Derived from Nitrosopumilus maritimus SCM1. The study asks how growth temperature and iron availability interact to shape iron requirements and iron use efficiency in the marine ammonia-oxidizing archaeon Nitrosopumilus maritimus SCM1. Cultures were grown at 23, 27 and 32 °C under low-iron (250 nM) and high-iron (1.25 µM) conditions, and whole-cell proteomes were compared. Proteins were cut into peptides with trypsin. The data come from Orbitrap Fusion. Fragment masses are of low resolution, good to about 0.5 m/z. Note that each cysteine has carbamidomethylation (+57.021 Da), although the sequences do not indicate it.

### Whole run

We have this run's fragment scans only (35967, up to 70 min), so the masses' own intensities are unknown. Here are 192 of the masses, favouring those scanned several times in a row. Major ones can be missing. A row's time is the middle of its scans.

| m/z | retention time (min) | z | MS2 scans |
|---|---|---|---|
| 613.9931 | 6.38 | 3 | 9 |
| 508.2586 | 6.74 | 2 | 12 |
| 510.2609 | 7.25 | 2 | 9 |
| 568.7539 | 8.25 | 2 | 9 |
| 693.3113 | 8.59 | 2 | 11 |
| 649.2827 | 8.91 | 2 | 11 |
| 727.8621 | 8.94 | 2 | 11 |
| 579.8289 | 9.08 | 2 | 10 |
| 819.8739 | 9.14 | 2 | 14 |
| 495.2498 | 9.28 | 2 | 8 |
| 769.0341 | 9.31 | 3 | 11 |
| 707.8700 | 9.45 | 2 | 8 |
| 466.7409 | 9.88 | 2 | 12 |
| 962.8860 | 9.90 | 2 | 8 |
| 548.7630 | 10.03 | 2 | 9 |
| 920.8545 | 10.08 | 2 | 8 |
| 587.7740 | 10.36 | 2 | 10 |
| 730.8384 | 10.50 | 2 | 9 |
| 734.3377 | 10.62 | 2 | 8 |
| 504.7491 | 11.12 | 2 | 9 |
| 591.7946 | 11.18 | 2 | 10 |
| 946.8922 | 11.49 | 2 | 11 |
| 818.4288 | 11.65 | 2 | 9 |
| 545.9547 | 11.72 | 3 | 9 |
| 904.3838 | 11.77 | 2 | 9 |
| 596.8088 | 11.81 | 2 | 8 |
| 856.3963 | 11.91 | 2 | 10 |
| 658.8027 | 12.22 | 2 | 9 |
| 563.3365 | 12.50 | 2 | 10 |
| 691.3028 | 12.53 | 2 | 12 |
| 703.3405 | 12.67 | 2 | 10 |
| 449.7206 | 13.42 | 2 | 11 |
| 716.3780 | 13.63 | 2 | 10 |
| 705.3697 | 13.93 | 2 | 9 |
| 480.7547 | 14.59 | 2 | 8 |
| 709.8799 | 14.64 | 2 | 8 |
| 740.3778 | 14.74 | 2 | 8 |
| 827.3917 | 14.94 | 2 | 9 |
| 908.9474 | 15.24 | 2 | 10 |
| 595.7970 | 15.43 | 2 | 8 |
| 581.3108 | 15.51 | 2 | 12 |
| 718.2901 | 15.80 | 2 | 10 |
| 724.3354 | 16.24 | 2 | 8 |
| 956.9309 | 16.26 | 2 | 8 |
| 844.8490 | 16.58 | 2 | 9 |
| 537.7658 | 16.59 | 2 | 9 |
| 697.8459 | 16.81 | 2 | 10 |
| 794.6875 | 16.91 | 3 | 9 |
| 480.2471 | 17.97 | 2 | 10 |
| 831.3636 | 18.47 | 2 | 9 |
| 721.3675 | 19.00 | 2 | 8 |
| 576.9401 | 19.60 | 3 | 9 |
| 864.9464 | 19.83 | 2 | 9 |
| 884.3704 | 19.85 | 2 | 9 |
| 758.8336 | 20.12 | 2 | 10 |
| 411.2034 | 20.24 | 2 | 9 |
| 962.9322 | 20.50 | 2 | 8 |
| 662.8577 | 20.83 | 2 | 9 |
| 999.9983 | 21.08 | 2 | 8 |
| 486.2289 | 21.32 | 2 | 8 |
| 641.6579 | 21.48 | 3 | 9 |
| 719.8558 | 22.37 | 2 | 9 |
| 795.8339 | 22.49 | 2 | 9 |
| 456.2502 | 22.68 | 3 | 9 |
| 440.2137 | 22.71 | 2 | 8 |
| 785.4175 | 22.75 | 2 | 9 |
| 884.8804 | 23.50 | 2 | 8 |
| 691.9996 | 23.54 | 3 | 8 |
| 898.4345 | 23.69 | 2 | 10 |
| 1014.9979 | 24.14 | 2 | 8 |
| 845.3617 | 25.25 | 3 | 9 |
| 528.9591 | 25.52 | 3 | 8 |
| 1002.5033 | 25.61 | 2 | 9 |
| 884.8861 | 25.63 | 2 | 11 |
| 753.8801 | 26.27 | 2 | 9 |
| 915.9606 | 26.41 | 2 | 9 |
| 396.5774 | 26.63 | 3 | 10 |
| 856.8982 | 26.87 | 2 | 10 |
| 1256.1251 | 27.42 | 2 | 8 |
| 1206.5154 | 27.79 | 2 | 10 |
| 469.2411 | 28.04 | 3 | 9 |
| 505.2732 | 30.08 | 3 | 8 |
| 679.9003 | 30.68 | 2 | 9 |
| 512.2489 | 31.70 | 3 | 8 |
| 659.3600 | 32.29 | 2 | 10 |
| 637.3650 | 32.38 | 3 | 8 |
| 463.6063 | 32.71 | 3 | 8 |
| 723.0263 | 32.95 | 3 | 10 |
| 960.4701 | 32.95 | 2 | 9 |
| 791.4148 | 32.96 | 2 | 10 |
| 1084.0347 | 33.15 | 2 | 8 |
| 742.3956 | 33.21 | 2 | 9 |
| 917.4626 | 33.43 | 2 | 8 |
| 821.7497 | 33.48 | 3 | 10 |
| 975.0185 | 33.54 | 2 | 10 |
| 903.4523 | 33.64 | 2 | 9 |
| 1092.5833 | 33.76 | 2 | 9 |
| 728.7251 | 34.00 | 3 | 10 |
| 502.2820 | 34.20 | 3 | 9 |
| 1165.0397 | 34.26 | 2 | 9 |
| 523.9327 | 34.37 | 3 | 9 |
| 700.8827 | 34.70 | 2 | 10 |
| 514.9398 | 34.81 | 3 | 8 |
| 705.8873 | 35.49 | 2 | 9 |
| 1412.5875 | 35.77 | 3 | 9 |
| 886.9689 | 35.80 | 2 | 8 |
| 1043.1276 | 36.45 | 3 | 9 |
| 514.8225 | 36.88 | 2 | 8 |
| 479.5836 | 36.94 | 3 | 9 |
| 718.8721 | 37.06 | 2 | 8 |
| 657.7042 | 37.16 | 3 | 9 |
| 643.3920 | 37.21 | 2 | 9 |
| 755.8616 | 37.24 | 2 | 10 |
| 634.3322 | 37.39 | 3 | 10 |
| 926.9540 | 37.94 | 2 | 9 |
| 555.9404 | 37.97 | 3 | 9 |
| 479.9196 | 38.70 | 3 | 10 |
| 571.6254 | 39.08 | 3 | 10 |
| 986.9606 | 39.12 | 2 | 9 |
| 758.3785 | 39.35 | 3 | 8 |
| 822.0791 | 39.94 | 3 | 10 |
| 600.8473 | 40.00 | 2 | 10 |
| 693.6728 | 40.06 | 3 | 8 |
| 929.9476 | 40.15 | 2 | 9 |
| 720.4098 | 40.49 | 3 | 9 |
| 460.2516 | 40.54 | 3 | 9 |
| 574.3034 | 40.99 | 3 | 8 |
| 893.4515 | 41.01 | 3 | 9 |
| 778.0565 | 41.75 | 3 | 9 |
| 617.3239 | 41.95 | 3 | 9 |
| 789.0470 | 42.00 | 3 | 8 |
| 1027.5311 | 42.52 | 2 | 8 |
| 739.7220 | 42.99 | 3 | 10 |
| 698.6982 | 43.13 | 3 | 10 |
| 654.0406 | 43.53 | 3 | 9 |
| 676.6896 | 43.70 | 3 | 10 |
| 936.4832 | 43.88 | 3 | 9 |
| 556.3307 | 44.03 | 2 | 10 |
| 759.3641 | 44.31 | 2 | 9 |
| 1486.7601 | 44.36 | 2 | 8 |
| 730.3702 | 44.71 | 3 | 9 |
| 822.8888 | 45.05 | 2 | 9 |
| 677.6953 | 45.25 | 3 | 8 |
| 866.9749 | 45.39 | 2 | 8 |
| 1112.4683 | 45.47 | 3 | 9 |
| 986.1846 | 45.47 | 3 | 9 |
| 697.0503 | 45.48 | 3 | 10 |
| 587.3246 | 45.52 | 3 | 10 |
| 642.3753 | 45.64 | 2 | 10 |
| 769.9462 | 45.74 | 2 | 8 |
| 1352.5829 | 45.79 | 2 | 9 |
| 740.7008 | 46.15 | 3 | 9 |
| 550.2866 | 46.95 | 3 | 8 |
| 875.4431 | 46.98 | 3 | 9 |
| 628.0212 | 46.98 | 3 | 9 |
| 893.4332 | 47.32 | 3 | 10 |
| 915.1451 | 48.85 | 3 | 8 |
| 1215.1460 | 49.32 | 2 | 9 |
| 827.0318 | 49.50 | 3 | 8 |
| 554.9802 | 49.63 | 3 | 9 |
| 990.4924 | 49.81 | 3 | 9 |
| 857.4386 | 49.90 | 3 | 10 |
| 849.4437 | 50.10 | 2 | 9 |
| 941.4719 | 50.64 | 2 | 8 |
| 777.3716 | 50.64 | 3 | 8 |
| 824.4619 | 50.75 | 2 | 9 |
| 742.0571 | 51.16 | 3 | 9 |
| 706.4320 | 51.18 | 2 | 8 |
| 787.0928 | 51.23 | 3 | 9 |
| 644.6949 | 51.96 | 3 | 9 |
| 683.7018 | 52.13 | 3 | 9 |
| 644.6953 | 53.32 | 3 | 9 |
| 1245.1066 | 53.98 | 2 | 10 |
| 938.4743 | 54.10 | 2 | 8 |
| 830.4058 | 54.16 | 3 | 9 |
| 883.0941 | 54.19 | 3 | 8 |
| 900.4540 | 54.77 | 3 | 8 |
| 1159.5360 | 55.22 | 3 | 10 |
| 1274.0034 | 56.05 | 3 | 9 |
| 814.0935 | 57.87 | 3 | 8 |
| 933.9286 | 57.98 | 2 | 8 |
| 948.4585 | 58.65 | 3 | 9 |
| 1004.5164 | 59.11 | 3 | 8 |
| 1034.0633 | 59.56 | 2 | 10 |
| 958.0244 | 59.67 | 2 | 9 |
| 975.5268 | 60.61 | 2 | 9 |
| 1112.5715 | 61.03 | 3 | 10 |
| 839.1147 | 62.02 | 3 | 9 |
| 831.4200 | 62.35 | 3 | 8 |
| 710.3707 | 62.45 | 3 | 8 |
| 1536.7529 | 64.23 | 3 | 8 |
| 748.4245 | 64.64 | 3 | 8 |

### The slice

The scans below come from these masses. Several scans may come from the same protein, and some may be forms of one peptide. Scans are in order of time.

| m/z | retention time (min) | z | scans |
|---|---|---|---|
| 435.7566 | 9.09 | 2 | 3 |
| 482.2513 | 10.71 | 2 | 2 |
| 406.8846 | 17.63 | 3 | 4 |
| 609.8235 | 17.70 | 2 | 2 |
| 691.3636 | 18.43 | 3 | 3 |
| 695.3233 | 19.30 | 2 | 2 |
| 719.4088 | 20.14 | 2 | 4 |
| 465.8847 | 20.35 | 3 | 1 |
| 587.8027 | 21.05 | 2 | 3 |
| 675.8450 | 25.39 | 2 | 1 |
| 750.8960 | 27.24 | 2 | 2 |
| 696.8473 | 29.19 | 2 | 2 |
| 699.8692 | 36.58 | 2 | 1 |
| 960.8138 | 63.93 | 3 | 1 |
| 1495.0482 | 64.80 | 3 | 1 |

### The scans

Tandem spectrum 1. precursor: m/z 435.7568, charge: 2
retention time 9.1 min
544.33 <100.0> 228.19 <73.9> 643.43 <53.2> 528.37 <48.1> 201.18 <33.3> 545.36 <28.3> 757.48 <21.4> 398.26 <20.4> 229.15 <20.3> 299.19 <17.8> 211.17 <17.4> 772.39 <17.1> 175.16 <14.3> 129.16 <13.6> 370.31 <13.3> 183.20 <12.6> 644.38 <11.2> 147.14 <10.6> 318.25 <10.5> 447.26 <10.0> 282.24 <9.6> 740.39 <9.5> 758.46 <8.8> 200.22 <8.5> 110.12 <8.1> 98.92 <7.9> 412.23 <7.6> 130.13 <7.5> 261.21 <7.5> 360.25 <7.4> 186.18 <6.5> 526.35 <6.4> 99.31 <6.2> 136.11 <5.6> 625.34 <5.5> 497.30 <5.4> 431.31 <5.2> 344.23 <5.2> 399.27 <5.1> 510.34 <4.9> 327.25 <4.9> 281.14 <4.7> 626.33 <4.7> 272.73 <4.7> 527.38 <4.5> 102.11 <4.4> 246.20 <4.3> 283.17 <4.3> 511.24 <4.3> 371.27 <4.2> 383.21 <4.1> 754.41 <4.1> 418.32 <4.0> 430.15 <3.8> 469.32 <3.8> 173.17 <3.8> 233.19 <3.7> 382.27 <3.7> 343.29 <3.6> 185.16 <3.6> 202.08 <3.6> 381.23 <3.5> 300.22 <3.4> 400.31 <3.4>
Matched peaks:
- y1-H2O, 129.16
- y1, 147.14
- a2, 200.22
- b2-NH3, 211.17
- b2, 228.19
- y2, 246.20
- y5^2, 272.73
- a3, 299.19
- b3, 327.25
- y3-NH3, 343.29
- y3, 360.25
- y7-H2O^2, 370.31
- y4, 447.26
- y5-H2O, 526.35
- y5, 544.33
- y5 M+1, 545.36
- b6, 625.34
- y6, 643.43
- y6 M+1, 644.38
- y7-NH3, 740.39
- y7, 757.48
- y7 M+1, 758.46
Interpretation: INVPSNVK, probability 99%
Source protein: Histidine kinase (Nmar_0189, A9A1W4)

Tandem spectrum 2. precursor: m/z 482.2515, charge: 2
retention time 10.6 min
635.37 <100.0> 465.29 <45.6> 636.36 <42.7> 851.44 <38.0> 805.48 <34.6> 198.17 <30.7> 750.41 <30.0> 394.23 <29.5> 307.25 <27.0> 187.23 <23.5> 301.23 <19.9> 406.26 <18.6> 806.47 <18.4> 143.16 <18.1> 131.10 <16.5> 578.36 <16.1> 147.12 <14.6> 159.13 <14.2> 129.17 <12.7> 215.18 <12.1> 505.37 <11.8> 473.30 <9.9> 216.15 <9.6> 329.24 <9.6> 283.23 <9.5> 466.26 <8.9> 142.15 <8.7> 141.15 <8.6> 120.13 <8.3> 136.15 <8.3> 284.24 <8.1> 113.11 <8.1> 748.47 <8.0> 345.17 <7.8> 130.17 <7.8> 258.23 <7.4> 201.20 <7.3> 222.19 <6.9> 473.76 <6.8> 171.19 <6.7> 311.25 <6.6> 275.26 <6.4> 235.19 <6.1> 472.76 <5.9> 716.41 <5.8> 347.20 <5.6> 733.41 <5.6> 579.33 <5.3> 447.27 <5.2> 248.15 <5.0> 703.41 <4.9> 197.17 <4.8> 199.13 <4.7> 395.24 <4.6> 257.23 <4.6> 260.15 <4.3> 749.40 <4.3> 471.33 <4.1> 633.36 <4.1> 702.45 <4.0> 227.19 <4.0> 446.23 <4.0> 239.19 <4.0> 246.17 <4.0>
Matched peaks:
- y1-H2O, 129.17
- a2, 131.10
- b2-H2O, 141.15
- y1, 147.12
- b2, 159.13
- b3-H2O, 198.17
- b3, 216.15
- a4, 301.23
- y2, 307.25
- b4-H2O, 311.25
- b4, 329.24
- y3, 394.23
- y3 M+1, 395.24
- y4-H2O, 447.27
- y4, 465.29
- y4 M+1, 466.26
- a6, 471.33
- parent-H2O^2, 473.30
- y5, 578.36
- y5 M+1, 579.33
- y6, 635.37
- y6 M+1, 636.36
- y7, 748.47
- y7 M+1, 749.40
- y8, 805.48
- y8 M+1, 806.47
Interpretation: GTGLGLASCK, probability 99%
Source protein: Histidine kinase (Nmar_0189, A9A1W4)

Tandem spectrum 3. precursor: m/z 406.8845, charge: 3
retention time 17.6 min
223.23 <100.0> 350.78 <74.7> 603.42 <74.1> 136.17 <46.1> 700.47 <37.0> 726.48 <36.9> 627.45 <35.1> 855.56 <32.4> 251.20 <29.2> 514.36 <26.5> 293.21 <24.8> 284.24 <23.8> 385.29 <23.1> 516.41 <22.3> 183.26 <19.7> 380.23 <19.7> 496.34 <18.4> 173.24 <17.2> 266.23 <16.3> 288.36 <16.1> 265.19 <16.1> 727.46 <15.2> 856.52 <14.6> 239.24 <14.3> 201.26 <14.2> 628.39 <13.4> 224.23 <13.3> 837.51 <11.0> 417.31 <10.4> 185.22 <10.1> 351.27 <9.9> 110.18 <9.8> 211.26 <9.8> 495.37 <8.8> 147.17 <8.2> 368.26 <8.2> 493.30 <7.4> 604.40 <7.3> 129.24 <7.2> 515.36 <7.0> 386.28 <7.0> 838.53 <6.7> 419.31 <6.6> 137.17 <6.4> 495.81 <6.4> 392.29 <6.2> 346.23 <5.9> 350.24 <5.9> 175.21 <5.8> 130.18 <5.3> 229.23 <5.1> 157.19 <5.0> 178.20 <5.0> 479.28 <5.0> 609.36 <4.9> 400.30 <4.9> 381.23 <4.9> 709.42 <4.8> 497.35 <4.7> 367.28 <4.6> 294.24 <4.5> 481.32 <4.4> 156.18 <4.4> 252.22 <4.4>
Matched peaks:
- imm. H, 110.18
- y1-H2O, 129.24
- imm. Y, 136.17
- y1, 147.17
- a2, 173.24
- b2, 201.26
- y2-H2O, 266.23
- y2, 284.24
- b3-H2O, 346.23
- y3-H2O, 367.28
- y3-NH3, 368.26
- y3, 385.29
- y3 M+1, 386.28
- y7-H2O^2, 419.31
- b4, 493.30
- y4-H2O, 496.34
- y4, 514.36
- y4 M+1, 515.36
- y5, 627.45
- y5 M+1, 628.39
- y6, 726.48
- y6 M+1, 727.46
- y7-H2O, 837.51
- y7, 855.56
- y7 M+1, 856.52
Interpretation: LSYEVLETHK, probability 99%
Source protein: Small ribosomal subunit protein eS17 (rps17e, A9A3R4)

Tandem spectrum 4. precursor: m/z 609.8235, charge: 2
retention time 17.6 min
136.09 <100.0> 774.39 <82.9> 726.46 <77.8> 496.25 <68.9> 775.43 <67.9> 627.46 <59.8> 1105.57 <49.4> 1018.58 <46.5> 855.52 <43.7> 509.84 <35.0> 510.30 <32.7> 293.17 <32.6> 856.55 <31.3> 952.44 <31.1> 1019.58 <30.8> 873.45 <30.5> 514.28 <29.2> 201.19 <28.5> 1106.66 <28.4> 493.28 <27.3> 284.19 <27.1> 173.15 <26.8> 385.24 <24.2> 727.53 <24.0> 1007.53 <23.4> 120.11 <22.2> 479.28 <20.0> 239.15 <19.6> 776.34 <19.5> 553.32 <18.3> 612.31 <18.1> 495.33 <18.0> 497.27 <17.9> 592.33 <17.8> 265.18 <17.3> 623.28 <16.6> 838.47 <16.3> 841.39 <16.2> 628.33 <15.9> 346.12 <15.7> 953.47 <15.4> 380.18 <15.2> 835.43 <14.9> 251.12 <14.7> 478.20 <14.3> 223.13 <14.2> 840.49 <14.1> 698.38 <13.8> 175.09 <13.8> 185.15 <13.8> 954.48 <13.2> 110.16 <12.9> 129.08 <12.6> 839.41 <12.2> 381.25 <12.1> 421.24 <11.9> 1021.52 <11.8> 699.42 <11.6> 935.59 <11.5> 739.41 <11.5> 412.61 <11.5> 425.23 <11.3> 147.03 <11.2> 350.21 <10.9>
Same neutral mass as scan 3, at another charge and at about the same time. The peaks in common include scan 3's b4, y1, y2, y3, y4, y5, y6 and y7.
Matched peaks:
- imm. H, 110.16
- y1-H2O, 129.08
- imm. Y, 136.09
- y1, 147.03
- a2, 173.15
- b2, 201.19
- y2, 284.19
- y3, 385.24
- b4, 493.28
- y4-H2O, 496.25
- y8^2, 509.84
- y4, 514.28
- y9^2, 553.32
- b5, 592.33
- y5, 627.46
- y5 M+1, 628.33
- y6, 726.46
- y6 M+1, 727.53
- y7-NH3, 838.47
- y7, 855.52
- b8, 935.59
- y8, 1018.58
- y8 M+1, 1019.58
- y9, 1105.57
- y9 M+1, 1106.66
Interpretation: LSYEVLETHK, probability 99%
Source protein: Small ribosomal subunit protein eS17 (rps17e, A9A3R4)

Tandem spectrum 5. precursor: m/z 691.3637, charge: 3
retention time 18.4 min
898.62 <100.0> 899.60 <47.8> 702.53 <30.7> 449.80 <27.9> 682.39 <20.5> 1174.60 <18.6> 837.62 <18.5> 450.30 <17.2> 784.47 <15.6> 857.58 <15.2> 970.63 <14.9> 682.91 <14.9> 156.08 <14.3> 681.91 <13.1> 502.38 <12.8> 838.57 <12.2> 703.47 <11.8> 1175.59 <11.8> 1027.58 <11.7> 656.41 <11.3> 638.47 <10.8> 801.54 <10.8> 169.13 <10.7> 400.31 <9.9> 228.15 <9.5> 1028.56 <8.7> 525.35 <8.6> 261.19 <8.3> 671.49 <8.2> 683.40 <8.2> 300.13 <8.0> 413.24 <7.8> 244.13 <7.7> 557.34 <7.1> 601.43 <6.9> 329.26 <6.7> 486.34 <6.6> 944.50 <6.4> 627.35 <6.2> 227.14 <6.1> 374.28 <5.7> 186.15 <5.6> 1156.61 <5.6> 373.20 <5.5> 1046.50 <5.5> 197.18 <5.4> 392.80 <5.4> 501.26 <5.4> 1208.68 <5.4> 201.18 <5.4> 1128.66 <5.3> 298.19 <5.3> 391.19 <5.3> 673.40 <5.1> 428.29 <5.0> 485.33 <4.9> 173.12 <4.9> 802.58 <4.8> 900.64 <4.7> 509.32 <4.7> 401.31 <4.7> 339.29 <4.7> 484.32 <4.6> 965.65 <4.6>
Matched peaks:
- b2, 228.15
- y2, 261.19
- a3, 329.26
- b3-H2O, 339.29
- y3, 374.28
- b7^2, 392.80
- y8^2, 449.80
- y4-H2O, 484.32
- y4-NH3, 485.33
- b4, 486.34
- y4, 502.38
- b5-H2O, 525.35
- y5, 601.43
- b11-H2O^2, 627.35
- b6-H2O, 638.47
- b6, 656.41
- y6, 702.53
- y6 M+1, 703.47
- b7, 784.47
- y7, 801.54
- y7 M+1, 802.58
- y8, 898.62
- y8 M+1, 899.60
- b8, 944.50
- y9, 1027.58
- y9 M+1, 1028.56
- y10, 1128.66
- b10-H2O, 1156.61
- b10, 1174.60
- b10 M+1, 1175.59
Interpretation: VKEEGLQCTEPVTVQINK, probability 99%
Source protein: Membrane protein-like protein (Nmar_0620, A9A387)

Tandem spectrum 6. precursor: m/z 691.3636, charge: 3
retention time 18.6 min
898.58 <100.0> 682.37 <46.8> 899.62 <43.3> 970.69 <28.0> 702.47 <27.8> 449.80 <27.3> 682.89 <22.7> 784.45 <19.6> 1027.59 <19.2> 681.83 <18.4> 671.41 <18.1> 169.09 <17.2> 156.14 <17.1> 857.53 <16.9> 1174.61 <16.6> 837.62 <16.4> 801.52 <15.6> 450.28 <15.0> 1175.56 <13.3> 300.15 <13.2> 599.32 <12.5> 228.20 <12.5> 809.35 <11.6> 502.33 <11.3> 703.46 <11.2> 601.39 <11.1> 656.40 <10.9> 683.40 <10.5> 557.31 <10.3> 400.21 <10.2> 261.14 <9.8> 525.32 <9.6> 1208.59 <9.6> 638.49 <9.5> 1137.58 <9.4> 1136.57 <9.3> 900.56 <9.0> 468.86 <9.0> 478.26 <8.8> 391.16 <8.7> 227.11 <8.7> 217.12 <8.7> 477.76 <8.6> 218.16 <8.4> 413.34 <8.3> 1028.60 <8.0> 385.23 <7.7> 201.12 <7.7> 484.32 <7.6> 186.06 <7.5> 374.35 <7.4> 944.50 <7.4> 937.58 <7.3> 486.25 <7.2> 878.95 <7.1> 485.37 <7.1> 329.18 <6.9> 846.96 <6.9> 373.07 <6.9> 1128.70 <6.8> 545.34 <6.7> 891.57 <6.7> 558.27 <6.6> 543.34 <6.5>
The same precursor as scan 5 and at about the same time. Recurring here: that scan's y4, y5, y6, y7, y8, y8^2, y9 and y10.
Matched peaks:
- b2, 228.20
- y2, 261.14
- y3, 374.35
- y8^2, 449.80
- y4-H2O, 484.32
- b4, 486.25
- y4, 502.33
- b5-H2O, 525.32
- b5, 543.34
- y5, 601.39
- b6, 656.40
- y6, 702.47
- y6 M+1, 703.46
- b7, 784.45
- y7, 801.52
- y8, 898.58
- y8 M+1, 899.62
- b8, 944.50
- y9, 1027.59
- y9 M+1, 1028.60
- y10, 1128.70
- b10, 1174.61
- b10 M+1, 1175.56
Interpretation: VKEEGLQCTEPVTVQINK, probability 99%
Source protein: Membrane protein-like protein (Nmar_0620, A9A387)

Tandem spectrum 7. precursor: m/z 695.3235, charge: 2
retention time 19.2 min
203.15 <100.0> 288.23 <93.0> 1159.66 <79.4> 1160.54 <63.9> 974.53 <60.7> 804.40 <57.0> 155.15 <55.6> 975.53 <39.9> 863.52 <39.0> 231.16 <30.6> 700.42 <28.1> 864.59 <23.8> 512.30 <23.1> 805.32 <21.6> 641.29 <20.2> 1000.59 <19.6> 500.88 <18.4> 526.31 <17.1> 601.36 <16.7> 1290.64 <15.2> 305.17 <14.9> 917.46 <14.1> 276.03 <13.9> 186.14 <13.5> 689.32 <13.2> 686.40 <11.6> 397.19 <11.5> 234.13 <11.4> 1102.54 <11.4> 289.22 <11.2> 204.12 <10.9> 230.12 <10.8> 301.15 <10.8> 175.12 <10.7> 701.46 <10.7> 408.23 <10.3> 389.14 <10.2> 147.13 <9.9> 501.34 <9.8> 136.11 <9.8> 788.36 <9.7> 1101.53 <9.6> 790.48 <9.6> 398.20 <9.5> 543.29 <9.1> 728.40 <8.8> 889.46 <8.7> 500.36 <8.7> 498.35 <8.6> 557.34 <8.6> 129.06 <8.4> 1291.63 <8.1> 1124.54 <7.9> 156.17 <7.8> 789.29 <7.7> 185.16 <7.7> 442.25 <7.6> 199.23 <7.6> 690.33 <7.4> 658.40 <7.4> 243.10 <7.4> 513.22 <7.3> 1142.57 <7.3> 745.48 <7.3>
Matched peaks:
- y1-H2O, 129.06
- imm. Y, 136.11
- y1, 147.13
- a2, 203.15
- b2, 231.16
- y2, 234.13
- b3, 288.23
- y3, 397.19
- y4, 512.30
- y4 M+1, 513.22
- y5, 641.29
- parent-H2O^2, 686.40
- y6, 804.40
- y6 M+1, 805.32
- y7, 917.46
- y8, 974.53
- y8 M+1, 975.53
- y9, 1102.54
- y10-NH3, 1142.57
- y10, 1159.66
- y10 M+1, 1160.54
- y11, 1290.64
- y11 M+1, 1291.63
Interpretation: VMGQGIYEDYSK, probability 99%
Source protein: Membrane protein-like protein (Nmar_0620, A9A387)

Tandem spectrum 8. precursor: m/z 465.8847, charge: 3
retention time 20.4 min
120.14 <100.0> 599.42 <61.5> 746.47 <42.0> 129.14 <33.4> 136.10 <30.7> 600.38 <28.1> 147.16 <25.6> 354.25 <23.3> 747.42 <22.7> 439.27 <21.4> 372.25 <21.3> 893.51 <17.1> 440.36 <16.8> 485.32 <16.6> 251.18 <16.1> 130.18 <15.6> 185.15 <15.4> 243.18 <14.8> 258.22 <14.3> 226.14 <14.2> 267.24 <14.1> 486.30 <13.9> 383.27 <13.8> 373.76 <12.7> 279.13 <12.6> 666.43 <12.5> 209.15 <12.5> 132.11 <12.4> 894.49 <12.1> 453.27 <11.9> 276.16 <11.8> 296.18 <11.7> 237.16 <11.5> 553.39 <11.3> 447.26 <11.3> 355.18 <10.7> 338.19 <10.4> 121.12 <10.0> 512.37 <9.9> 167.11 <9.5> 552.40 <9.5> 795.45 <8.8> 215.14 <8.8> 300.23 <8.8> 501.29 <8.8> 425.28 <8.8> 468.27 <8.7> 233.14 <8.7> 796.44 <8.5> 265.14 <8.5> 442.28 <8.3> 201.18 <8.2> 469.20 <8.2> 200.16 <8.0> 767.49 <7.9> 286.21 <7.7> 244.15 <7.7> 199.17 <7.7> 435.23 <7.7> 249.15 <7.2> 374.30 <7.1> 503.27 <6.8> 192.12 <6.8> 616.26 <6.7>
Matched peaks:
- imm. F, 120.14
- y1-H2O, 129.14
- y1, 147.16
- y3^2, 192.12
- a2, 215.14
- b2-NH3, 226.14
- b2, 243.18
- y5^2, 300.23
- b3, 372.25
- y6^2, 373.76
- y3, 383.27
- y7^2, 447.26
- b4, 503.27
- y4, 512.37
- y5, 599.42
- y5 M+1, 600.38
- b10-H2O^2, 616.26
- y6, 746.47
- y6 M+1, 747.42
- y7, 893.51
- y7 M+1, 894.49
Interpretation: NQEMFFSEHVK, probability 99%
Source protein: Histidine kinase (Nmar_0189, A9A1W4)

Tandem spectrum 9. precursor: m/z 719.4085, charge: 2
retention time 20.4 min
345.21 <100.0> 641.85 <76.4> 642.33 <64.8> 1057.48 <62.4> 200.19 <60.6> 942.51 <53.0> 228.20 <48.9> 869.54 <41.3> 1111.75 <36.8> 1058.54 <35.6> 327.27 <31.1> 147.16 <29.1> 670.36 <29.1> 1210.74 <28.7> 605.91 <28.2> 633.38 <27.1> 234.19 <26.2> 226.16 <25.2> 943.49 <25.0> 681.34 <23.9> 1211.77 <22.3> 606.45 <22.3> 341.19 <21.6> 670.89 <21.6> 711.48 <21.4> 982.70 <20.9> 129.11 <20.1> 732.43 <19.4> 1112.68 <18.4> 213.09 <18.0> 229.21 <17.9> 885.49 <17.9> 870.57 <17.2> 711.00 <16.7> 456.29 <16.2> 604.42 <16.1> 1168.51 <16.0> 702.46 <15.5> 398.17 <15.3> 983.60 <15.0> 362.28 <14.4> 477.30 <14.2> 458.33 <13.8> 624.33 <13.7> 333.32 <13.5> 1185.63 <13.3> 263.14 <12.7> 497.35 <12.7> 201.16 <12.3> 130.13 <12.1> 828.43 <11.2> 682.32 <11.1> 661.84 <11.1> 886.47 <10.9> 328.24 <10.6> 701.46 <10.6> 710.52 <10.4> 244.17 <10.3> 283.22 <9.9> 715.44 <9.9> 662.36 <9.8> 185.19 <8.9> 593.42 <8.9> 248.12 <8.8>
Matched peaks:
- y1-H2O, 129.11
- y1, 147.16
- a2, 200.19
- b2, 228.20
- b3, 327.27
- y3, 333.32
- b4, 456.29
- y6, 604.42
- y11^2, 605.91
- parent-H2O^2, 710.52
- y7-NH3, 715.44
- y7, 732.43
- y8, 869.54
- y8 M+1, 870.57
- y9, 982.70
- y9 M+1, 983.60
- y10, 1111.75
- y10 M+1, 1112.68
- y11, 1210.74
- y11 M+1, 1211.77
Interpretation: NIVELHQGTISVK, probability 99%
Source protein: Histidine kinase (Nmar_0189, A9A1W4)

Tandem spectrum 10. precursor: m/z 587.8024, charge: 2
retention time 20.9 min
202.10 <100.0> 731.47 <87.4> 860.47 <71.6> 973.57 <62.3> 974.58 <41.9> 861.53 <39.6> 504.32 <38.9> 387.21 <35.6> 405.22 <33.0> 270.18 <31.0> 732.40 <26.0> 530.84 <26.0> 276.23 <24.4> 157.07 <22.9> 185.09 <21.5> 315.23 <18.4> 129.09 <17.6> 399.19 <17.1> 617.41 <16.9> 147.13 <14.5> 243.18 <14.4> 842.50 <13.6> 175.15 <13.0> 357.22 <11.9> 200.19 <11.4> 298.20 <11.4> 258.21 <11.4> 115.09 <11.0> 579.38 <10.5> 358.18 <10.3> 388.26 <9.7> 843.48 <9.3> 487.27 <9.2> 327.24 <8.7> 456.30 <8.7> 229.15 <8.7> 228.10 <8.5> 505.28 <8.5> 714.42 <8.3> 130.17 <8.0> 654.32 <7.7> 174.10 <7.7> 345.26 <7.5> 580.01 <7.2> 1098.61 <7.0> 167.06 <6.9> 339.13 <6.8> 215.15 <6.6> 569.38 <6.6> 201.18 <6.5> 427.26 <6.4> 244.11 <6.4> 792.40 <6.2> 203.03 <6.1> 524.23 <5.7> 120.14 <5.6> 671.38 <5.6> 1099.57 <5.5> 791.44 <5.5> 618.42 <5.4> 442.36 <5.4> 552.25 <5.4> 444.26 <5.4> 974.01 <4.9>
Matched peaks:
- y1-H2O, 129.09
- y1, 147.13
- a2, 174.10
- b2-NH3, 185.09
- b2, 202.10
- y2-H2O, 258.21
- y2, 276.23
- b3-NH3, 298.20
- b3, 315.23
- y6-H2O^2, 357.22
- y3-H2O, 387.21
- y3, 405.22
- b4-NH3, 427.26
- b4, 444.26
- y4-NH3 or y8^2, 487.27
- y4, 504.32
- y4 M+1, 505.28
- y5, 617.41
- y5 M+1, 618.42
- b6-NH3, 654.32
- b6, 671.38
- y6-NH3, 714.42
- y6, 731.47
- y6 M+1, 732.40
- y7-H2O, 842.50
- y7, 860.47
- y7 M+1, 861.53
- y8, 973.57
Interpretation: SNLENLVEEK, probability 99%
Source protein: Histidine kinase (Nmar_0189, A9A1W4)

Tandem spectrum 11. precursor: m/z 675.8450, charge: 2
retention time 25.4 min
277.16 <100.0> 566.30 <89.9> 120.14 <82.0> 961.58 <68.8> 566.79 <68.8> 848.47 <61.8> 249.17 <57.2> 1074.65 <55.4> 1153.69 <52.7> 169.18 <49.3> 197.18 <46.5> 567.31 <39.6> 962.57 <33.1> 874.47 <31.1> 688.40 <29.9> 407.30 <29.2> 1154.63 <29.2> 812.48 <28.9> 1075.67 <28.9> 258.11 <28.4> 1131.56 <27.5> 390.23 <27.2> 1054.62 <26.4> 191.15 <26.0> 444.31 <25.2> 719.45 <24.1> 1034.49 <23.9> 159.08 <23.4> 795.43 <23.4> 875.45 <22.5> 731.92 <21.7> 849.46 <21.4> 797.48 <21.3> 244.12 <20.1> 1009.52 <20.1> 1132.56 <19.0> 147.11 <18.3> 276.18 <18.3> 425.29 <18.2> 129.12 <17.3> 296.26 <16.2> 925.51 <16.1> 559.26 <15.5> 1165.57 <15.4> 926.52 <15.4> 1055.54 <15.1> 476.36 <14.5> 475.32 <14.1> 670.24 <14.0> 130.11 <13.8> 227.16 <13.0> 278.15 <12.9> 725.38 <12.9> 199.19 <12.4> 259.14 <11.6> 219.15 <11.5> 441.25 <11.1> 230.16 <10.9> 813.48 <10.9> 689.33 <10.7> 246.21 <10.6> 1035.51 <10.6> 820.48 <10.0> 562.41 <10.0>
Matched peaks:
- y1-H2O, 129.12
- y1, 147.11
- y2, 246.21
- a2, 249.17
- b2, 277.16
- b3, 390.23
- a4, 475.32
- y4, 476.36
- y6, 719.45
- y7, 848.47
- y7 M+1, 849.46
- y8, 961.58
- y8 M+1, 962.57
- y9, 1074.65
- y9 M+1, 1075.67
Interpretation: FEILENETEVK, probability 99%
Source protein: Membrane protein-like protein (Nmar_0620, A9A387)

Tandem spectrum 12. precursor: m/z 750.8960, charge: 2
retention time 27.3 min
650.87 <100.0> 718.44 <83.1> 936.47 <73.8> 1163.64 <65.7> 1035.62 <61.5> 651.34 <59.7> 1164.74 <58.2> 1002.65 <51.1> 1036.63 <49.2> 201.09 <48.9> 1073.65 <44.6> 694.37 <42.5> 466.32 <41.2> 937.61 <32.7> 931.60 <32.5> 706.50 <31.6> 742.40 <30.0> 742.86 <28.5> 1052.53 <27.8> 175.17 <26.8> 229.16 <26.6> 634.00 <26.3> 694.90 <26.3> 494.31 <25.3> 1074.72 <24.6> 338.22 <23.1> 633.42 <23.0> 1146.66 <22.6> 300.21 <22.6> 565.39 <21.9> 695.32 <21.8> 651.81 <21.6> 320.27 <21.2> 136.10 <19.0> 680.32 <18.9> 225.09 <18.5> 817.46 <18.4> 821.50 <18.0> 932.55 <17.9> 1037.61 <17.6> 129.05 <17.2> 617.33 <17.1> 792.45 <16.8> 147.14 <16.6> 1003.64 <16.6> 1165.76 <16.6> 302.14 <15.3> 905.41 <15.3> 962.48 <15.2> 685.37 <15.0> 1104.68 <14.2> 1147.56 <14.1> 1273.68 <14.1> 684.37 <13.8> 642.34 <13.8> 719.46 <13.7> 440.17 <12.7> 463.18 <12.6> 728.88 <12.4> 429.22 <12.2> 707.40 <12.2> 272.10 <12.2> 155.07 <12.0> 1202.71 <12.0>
Matched peaks:
- imm. Y, 136.10
- y1, 175.17
- b2, 201.09
- b3-H2O, 320.27
- b3, 338.22
- b4, 466.32
- y4, 494.31
- b5, 565.39
- y11^2, 650.87
- b6, 680.32
- y12^2, 694.37
- y6, 706.50
- y6 M+1, 707.40
- y7, 821.50
- y8, 936.47
- y8 M+1, 937.61
- y9, 1035.62
- y9 M+1, 1036.63
- y10-NH3, 1146.66
- y10-NH3 M+1, 1147.56
- y10, 1163.64
- y10 M+1, 1164.74
Interpretation: ISHQVDDVLGYVR, probability 99%
Source protein: Histidine kinase (Nmar_0189, A9A1W4)

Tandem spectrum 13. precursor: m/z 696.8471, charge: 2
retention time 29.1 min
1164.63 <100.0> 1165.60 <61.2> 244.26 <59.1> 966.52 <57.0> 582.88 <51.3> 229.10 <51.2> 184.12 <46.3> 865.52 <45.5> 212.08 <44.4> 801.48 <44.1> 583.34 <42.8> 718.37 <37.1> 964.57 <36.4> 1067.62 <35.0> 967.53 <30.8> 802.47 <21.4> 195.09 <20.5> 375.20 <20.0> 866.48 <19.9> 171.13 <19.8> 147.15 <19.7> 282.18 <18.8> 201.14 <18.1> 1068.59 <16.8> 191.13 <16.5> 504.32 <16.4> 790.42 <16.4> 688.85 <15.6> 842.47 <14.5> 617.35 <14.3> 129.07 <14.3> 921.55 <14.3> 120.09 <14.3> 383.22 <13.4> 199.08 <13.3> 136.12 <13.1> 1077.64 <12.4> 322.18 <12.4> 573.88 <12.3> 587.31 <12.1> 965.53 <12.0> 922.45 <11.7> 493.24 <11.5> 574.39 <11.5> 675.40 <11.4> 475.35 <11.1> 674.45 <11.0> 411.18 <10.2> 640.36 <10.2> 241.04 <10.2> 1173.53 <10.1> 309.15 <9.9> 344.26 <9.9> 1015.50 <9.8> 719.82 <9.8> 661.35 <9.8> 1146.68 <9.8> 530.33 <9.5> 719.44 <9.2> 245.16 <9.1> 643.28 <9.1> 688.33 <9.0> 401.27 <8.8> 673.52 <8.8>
Matched peaks:
- imm. F, 120.09
- y1-H2O, 129.07
- y1, 147.15
- a2, 201.14
- b2-NH3, 212.08
- b2, 229.10
- y2, 244.26
- b3-NH3, 309.15
- y3, 375.20
- y4, 504.32
- y10^2, 582.88
- y5, 617.35
- b6, 675.40
- y6, 718.37
- y6 M+1, 719.44
- y7, 865.52
- y7 M+1, 866.48
- y8, 966.52
- y8 M+1, 967.53
- y9, 1067.62
- y9 M+1, 1068.59
- y10, 1164.63
- y10 M+1, 1165.60
Interpretation: NNPTTFTIEMPK, probability 99%
Source protein: Histidine kinase (Nmar_0189, A9A1W4)

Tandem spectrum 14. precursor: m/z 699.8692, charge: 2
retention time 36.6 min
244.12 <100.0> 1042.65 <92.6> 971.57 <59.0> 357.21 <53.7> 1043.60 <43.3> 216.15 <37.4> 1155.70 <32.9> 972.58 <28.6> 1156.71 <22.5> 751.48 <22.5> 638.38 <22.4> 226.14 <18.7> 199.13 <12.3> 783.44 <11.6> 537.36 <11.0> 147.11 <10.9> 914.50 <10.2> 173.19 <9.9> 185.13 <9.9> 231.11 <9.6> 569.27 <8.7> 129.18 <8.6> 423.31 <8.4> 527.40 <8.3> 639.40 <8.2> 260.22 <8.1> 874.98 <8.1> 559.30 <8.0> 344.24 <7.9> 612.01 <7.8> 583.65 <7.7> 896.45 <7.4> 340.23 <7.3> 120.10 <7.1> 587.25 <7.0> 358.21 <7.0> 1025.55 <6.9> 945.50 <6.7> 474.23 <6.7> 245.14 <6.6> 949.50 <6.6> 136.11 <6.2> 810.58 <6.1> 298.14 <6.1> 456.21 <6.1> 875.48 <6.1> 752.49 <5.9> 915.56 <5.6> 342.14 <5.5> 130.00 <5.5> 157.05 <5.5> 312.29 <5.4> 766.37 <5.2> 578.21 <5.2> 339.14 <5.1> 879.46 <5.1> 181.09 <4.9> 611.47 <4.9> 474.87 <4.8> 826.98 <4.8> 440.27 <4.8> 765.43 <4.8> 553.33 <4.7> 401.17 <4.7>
Matched peaks:
- y1-H2O, 129.18
- imm. Y, 136.11
- y1, 147.11
- a2, 216.15
- b2-H2O, 226.14
- b2, 244.12
- y2, 260.22
- b3-H2O, 339.14
- b3-NH3, 340.23
- b3, 357.21
- b3 M+1, 358.21
- y3, 423.31
- y4, 537.36
- y5, 638.38
- y5 M+1, 639.40
- y6, 751.48
- y6 M+1, 752.49
- y7-H2O, 896.45
- y7, 914.50
- y7 M+1, 915.56
- y8, 971.57
- y8 M+1, 972.58
- y9-NH3, 1025.55
- y9, 1042.65
- y9 M+1, 1043.60
- y10, 1155.70
- y10 M+1, 1156.71
Interpretation: NEIAGYITNYIK, probability 99%
Source protein: Small ribosomal subunit protein eS17 (rps17e, A9A3R4)

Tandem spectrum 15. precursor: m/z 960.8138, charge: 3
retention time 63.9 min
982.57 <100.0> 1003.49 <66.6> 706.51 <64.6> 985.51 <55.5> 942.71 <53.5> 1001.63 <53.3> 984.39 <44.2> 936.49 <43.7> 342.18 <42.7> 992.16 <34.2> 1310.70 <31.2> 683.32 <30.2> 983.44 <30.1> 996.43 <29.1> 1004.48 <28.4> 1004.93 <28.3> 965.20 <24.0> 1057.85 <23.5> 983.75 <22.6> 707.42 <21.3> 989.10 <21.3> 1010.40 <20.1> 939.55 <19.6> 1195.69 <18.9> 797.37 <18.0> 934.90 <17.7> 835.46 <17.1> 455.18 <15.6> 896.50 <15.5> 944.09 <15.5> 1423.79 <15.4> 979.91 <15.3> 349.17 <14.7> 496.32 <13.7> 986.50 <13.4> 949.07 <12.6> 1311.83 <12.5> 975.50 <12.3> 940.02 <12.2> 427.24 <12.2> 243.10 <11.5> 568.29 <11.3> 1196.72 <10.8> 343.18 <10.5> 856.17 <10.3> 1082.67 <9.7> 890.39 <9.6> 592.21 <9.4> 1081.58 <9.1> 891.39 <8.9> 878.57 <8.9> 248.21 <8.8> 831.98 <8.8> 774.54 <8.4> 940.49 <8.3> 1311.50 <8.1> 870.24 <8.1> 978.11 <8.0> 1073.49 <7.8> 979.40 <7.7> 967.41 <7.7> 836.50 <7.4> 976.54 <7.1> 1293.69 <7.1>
Matched peaks:
- b2, 243.10
- y2, 248.21
- y3, 349.17
- y4, 496.32
- b5, 592.21
- y6, 706.51
- y6 M+1, 707.42
- y7, 835.46
- y7 M+1, 836.50
- b9, 890.39
- y16^2, 939.55
- a10, 975.50
- y8, 982.57
- y8 M+1, 983.44
- b10-H2O, 985.51
- b10-H2O M+1, 986.50
- y17^2, 996.43
- b10, 1003.49
- b10 M+1, 1004.48
- y19^2, 1073.49
- y9, 1081.58
- y10, 1195.69
- y10 M+1, 1196.72
- y11-NH3, 1293.69
- y11, 1310.70
- y11 M+1, 1311.50
- y12, 1423.79
Interpretation: LEFSDSGPGIPEDIIDNVFEPLFTTK, probability 99%
Source protein: Histidine kinase (Nmar_0189, A9A1W4)

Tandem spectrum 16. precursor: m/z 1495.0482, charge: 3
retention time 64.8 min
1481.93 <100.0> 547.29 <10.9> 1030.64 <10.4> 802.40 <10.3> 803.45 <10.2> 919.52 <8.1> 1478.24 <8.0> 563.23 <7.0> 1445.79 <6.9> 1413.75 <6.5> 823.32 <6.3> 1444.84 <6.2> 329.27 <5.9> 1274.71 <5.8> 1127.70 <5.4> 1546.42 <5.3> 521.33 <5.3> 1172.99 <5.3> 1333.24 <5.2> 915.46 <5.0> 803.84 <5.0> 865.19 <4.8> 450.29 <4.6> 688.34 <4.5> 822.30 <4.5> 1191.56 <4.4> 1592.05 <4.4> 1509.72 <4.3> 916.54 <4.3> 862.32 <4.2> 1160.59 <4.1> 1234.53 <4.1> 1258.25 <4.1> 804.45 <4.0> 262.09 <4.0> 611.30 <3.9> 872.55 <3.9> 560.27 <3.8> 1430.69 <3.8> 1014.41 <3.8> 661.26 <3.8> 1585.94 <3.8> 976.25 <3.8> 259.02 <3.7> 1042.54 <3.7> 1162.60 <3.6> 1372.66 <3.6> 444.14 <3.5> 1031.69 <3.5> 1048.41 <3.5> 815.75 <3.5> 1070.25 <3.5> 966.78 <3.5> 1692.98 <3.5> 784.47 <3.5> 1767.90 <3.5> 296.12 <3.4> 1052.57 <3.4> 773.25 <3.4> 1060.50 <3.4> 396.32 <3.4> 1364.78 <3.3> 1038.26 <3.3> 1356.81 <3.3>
Matched peaks:
- b9, 1030.64
- b9 M+1, 1031.69
- y10-H2O, 1160.59
- y15, 1692.98
Interpretation: NYSKPLIVDCHNAMGEEISSEDGEDMLKAAKSCLDTLITK, probability 60%
Source protein: Membrane protein-like protein (Nmar_0620, A9A387), if the peptide is right

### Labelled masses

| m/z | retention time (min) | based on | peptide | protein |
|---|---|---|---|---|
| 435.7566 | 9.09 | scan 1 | INVPSNVK | Histidine kinase (A9A1W4) |
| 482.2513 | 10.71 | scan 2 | GTGLGLASCK | Histidine kinase (A9A1W4) |
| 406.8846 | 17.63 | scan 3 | LSYEVLETHK | rps17e |
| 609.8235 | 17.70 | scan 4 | LSYEVLETHK | rps17e |
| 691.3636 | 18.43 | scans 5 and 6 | VKEEGLQCTEPVTVQINK | Membrane protein-like protein (A9A387) |
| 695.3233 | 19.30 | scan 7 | VMGQGIYEDYSK | Membrane protein-like protein (A9A387) |
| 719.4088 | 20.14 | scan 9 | NIVELHQGTISVK | Histidine kinase (A9A1W4) |
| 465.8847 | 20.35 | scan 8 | NQEMFFSEHVK | Histidine kinase (A9A1W4) |
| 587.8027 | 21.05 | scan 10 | SNLENLVEEK | Histidine kinase (A9A1W4) |
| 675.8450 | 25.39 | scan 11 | FEILENETEVK | Membrane protein-like protein (A9A387) |
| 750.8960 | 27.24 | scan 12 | ISHQVDDVLGYVR | Histidine kinase (A9A1W4) |
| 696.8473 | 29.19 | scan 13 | NNPTTFTIEMPK | Histidine kinase (A9A1W4) |
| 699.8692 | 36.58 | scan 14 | NEIAGYITNYIK | rps17e |
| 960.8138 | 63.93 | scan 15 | LEFSDSGPGIPEDIIDNVFEPLFTTK | Histidine kinase (A9A1W4) |
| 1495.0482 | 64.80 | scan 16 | NYSKPLIVDCHNAMGEEISSEDGEDMLKAAKSCLDTLITK (uncertain) | Membrane protein-like protein (A9A387), if the peptide is right |

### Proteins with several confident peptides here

- Scans 1, 2, 8, 9, 10, 12, 13 and 15: 8 peptides of Histidine kinase (Nmar_0189, A9A1W4). These scans cover residues 269-279, 358-367, 433-445, 467-474, 526-551 and 554-588 of its 598 residues.
- Scans 3, 4 and 14: 2 peptides of Small ribosomal subunit protein eS17 (rps17e, A9A3R4). These scans cover residues 7-16 and 43-54 of its 129 residues.
- Scans 5, 6, 7 and 11: 3 peptides of Membrane protein-like protein (Nmar_0620, A9A387). These scans cover residues 314-331 and 533-555 of its 581 residues. Scan 16 may belong here too.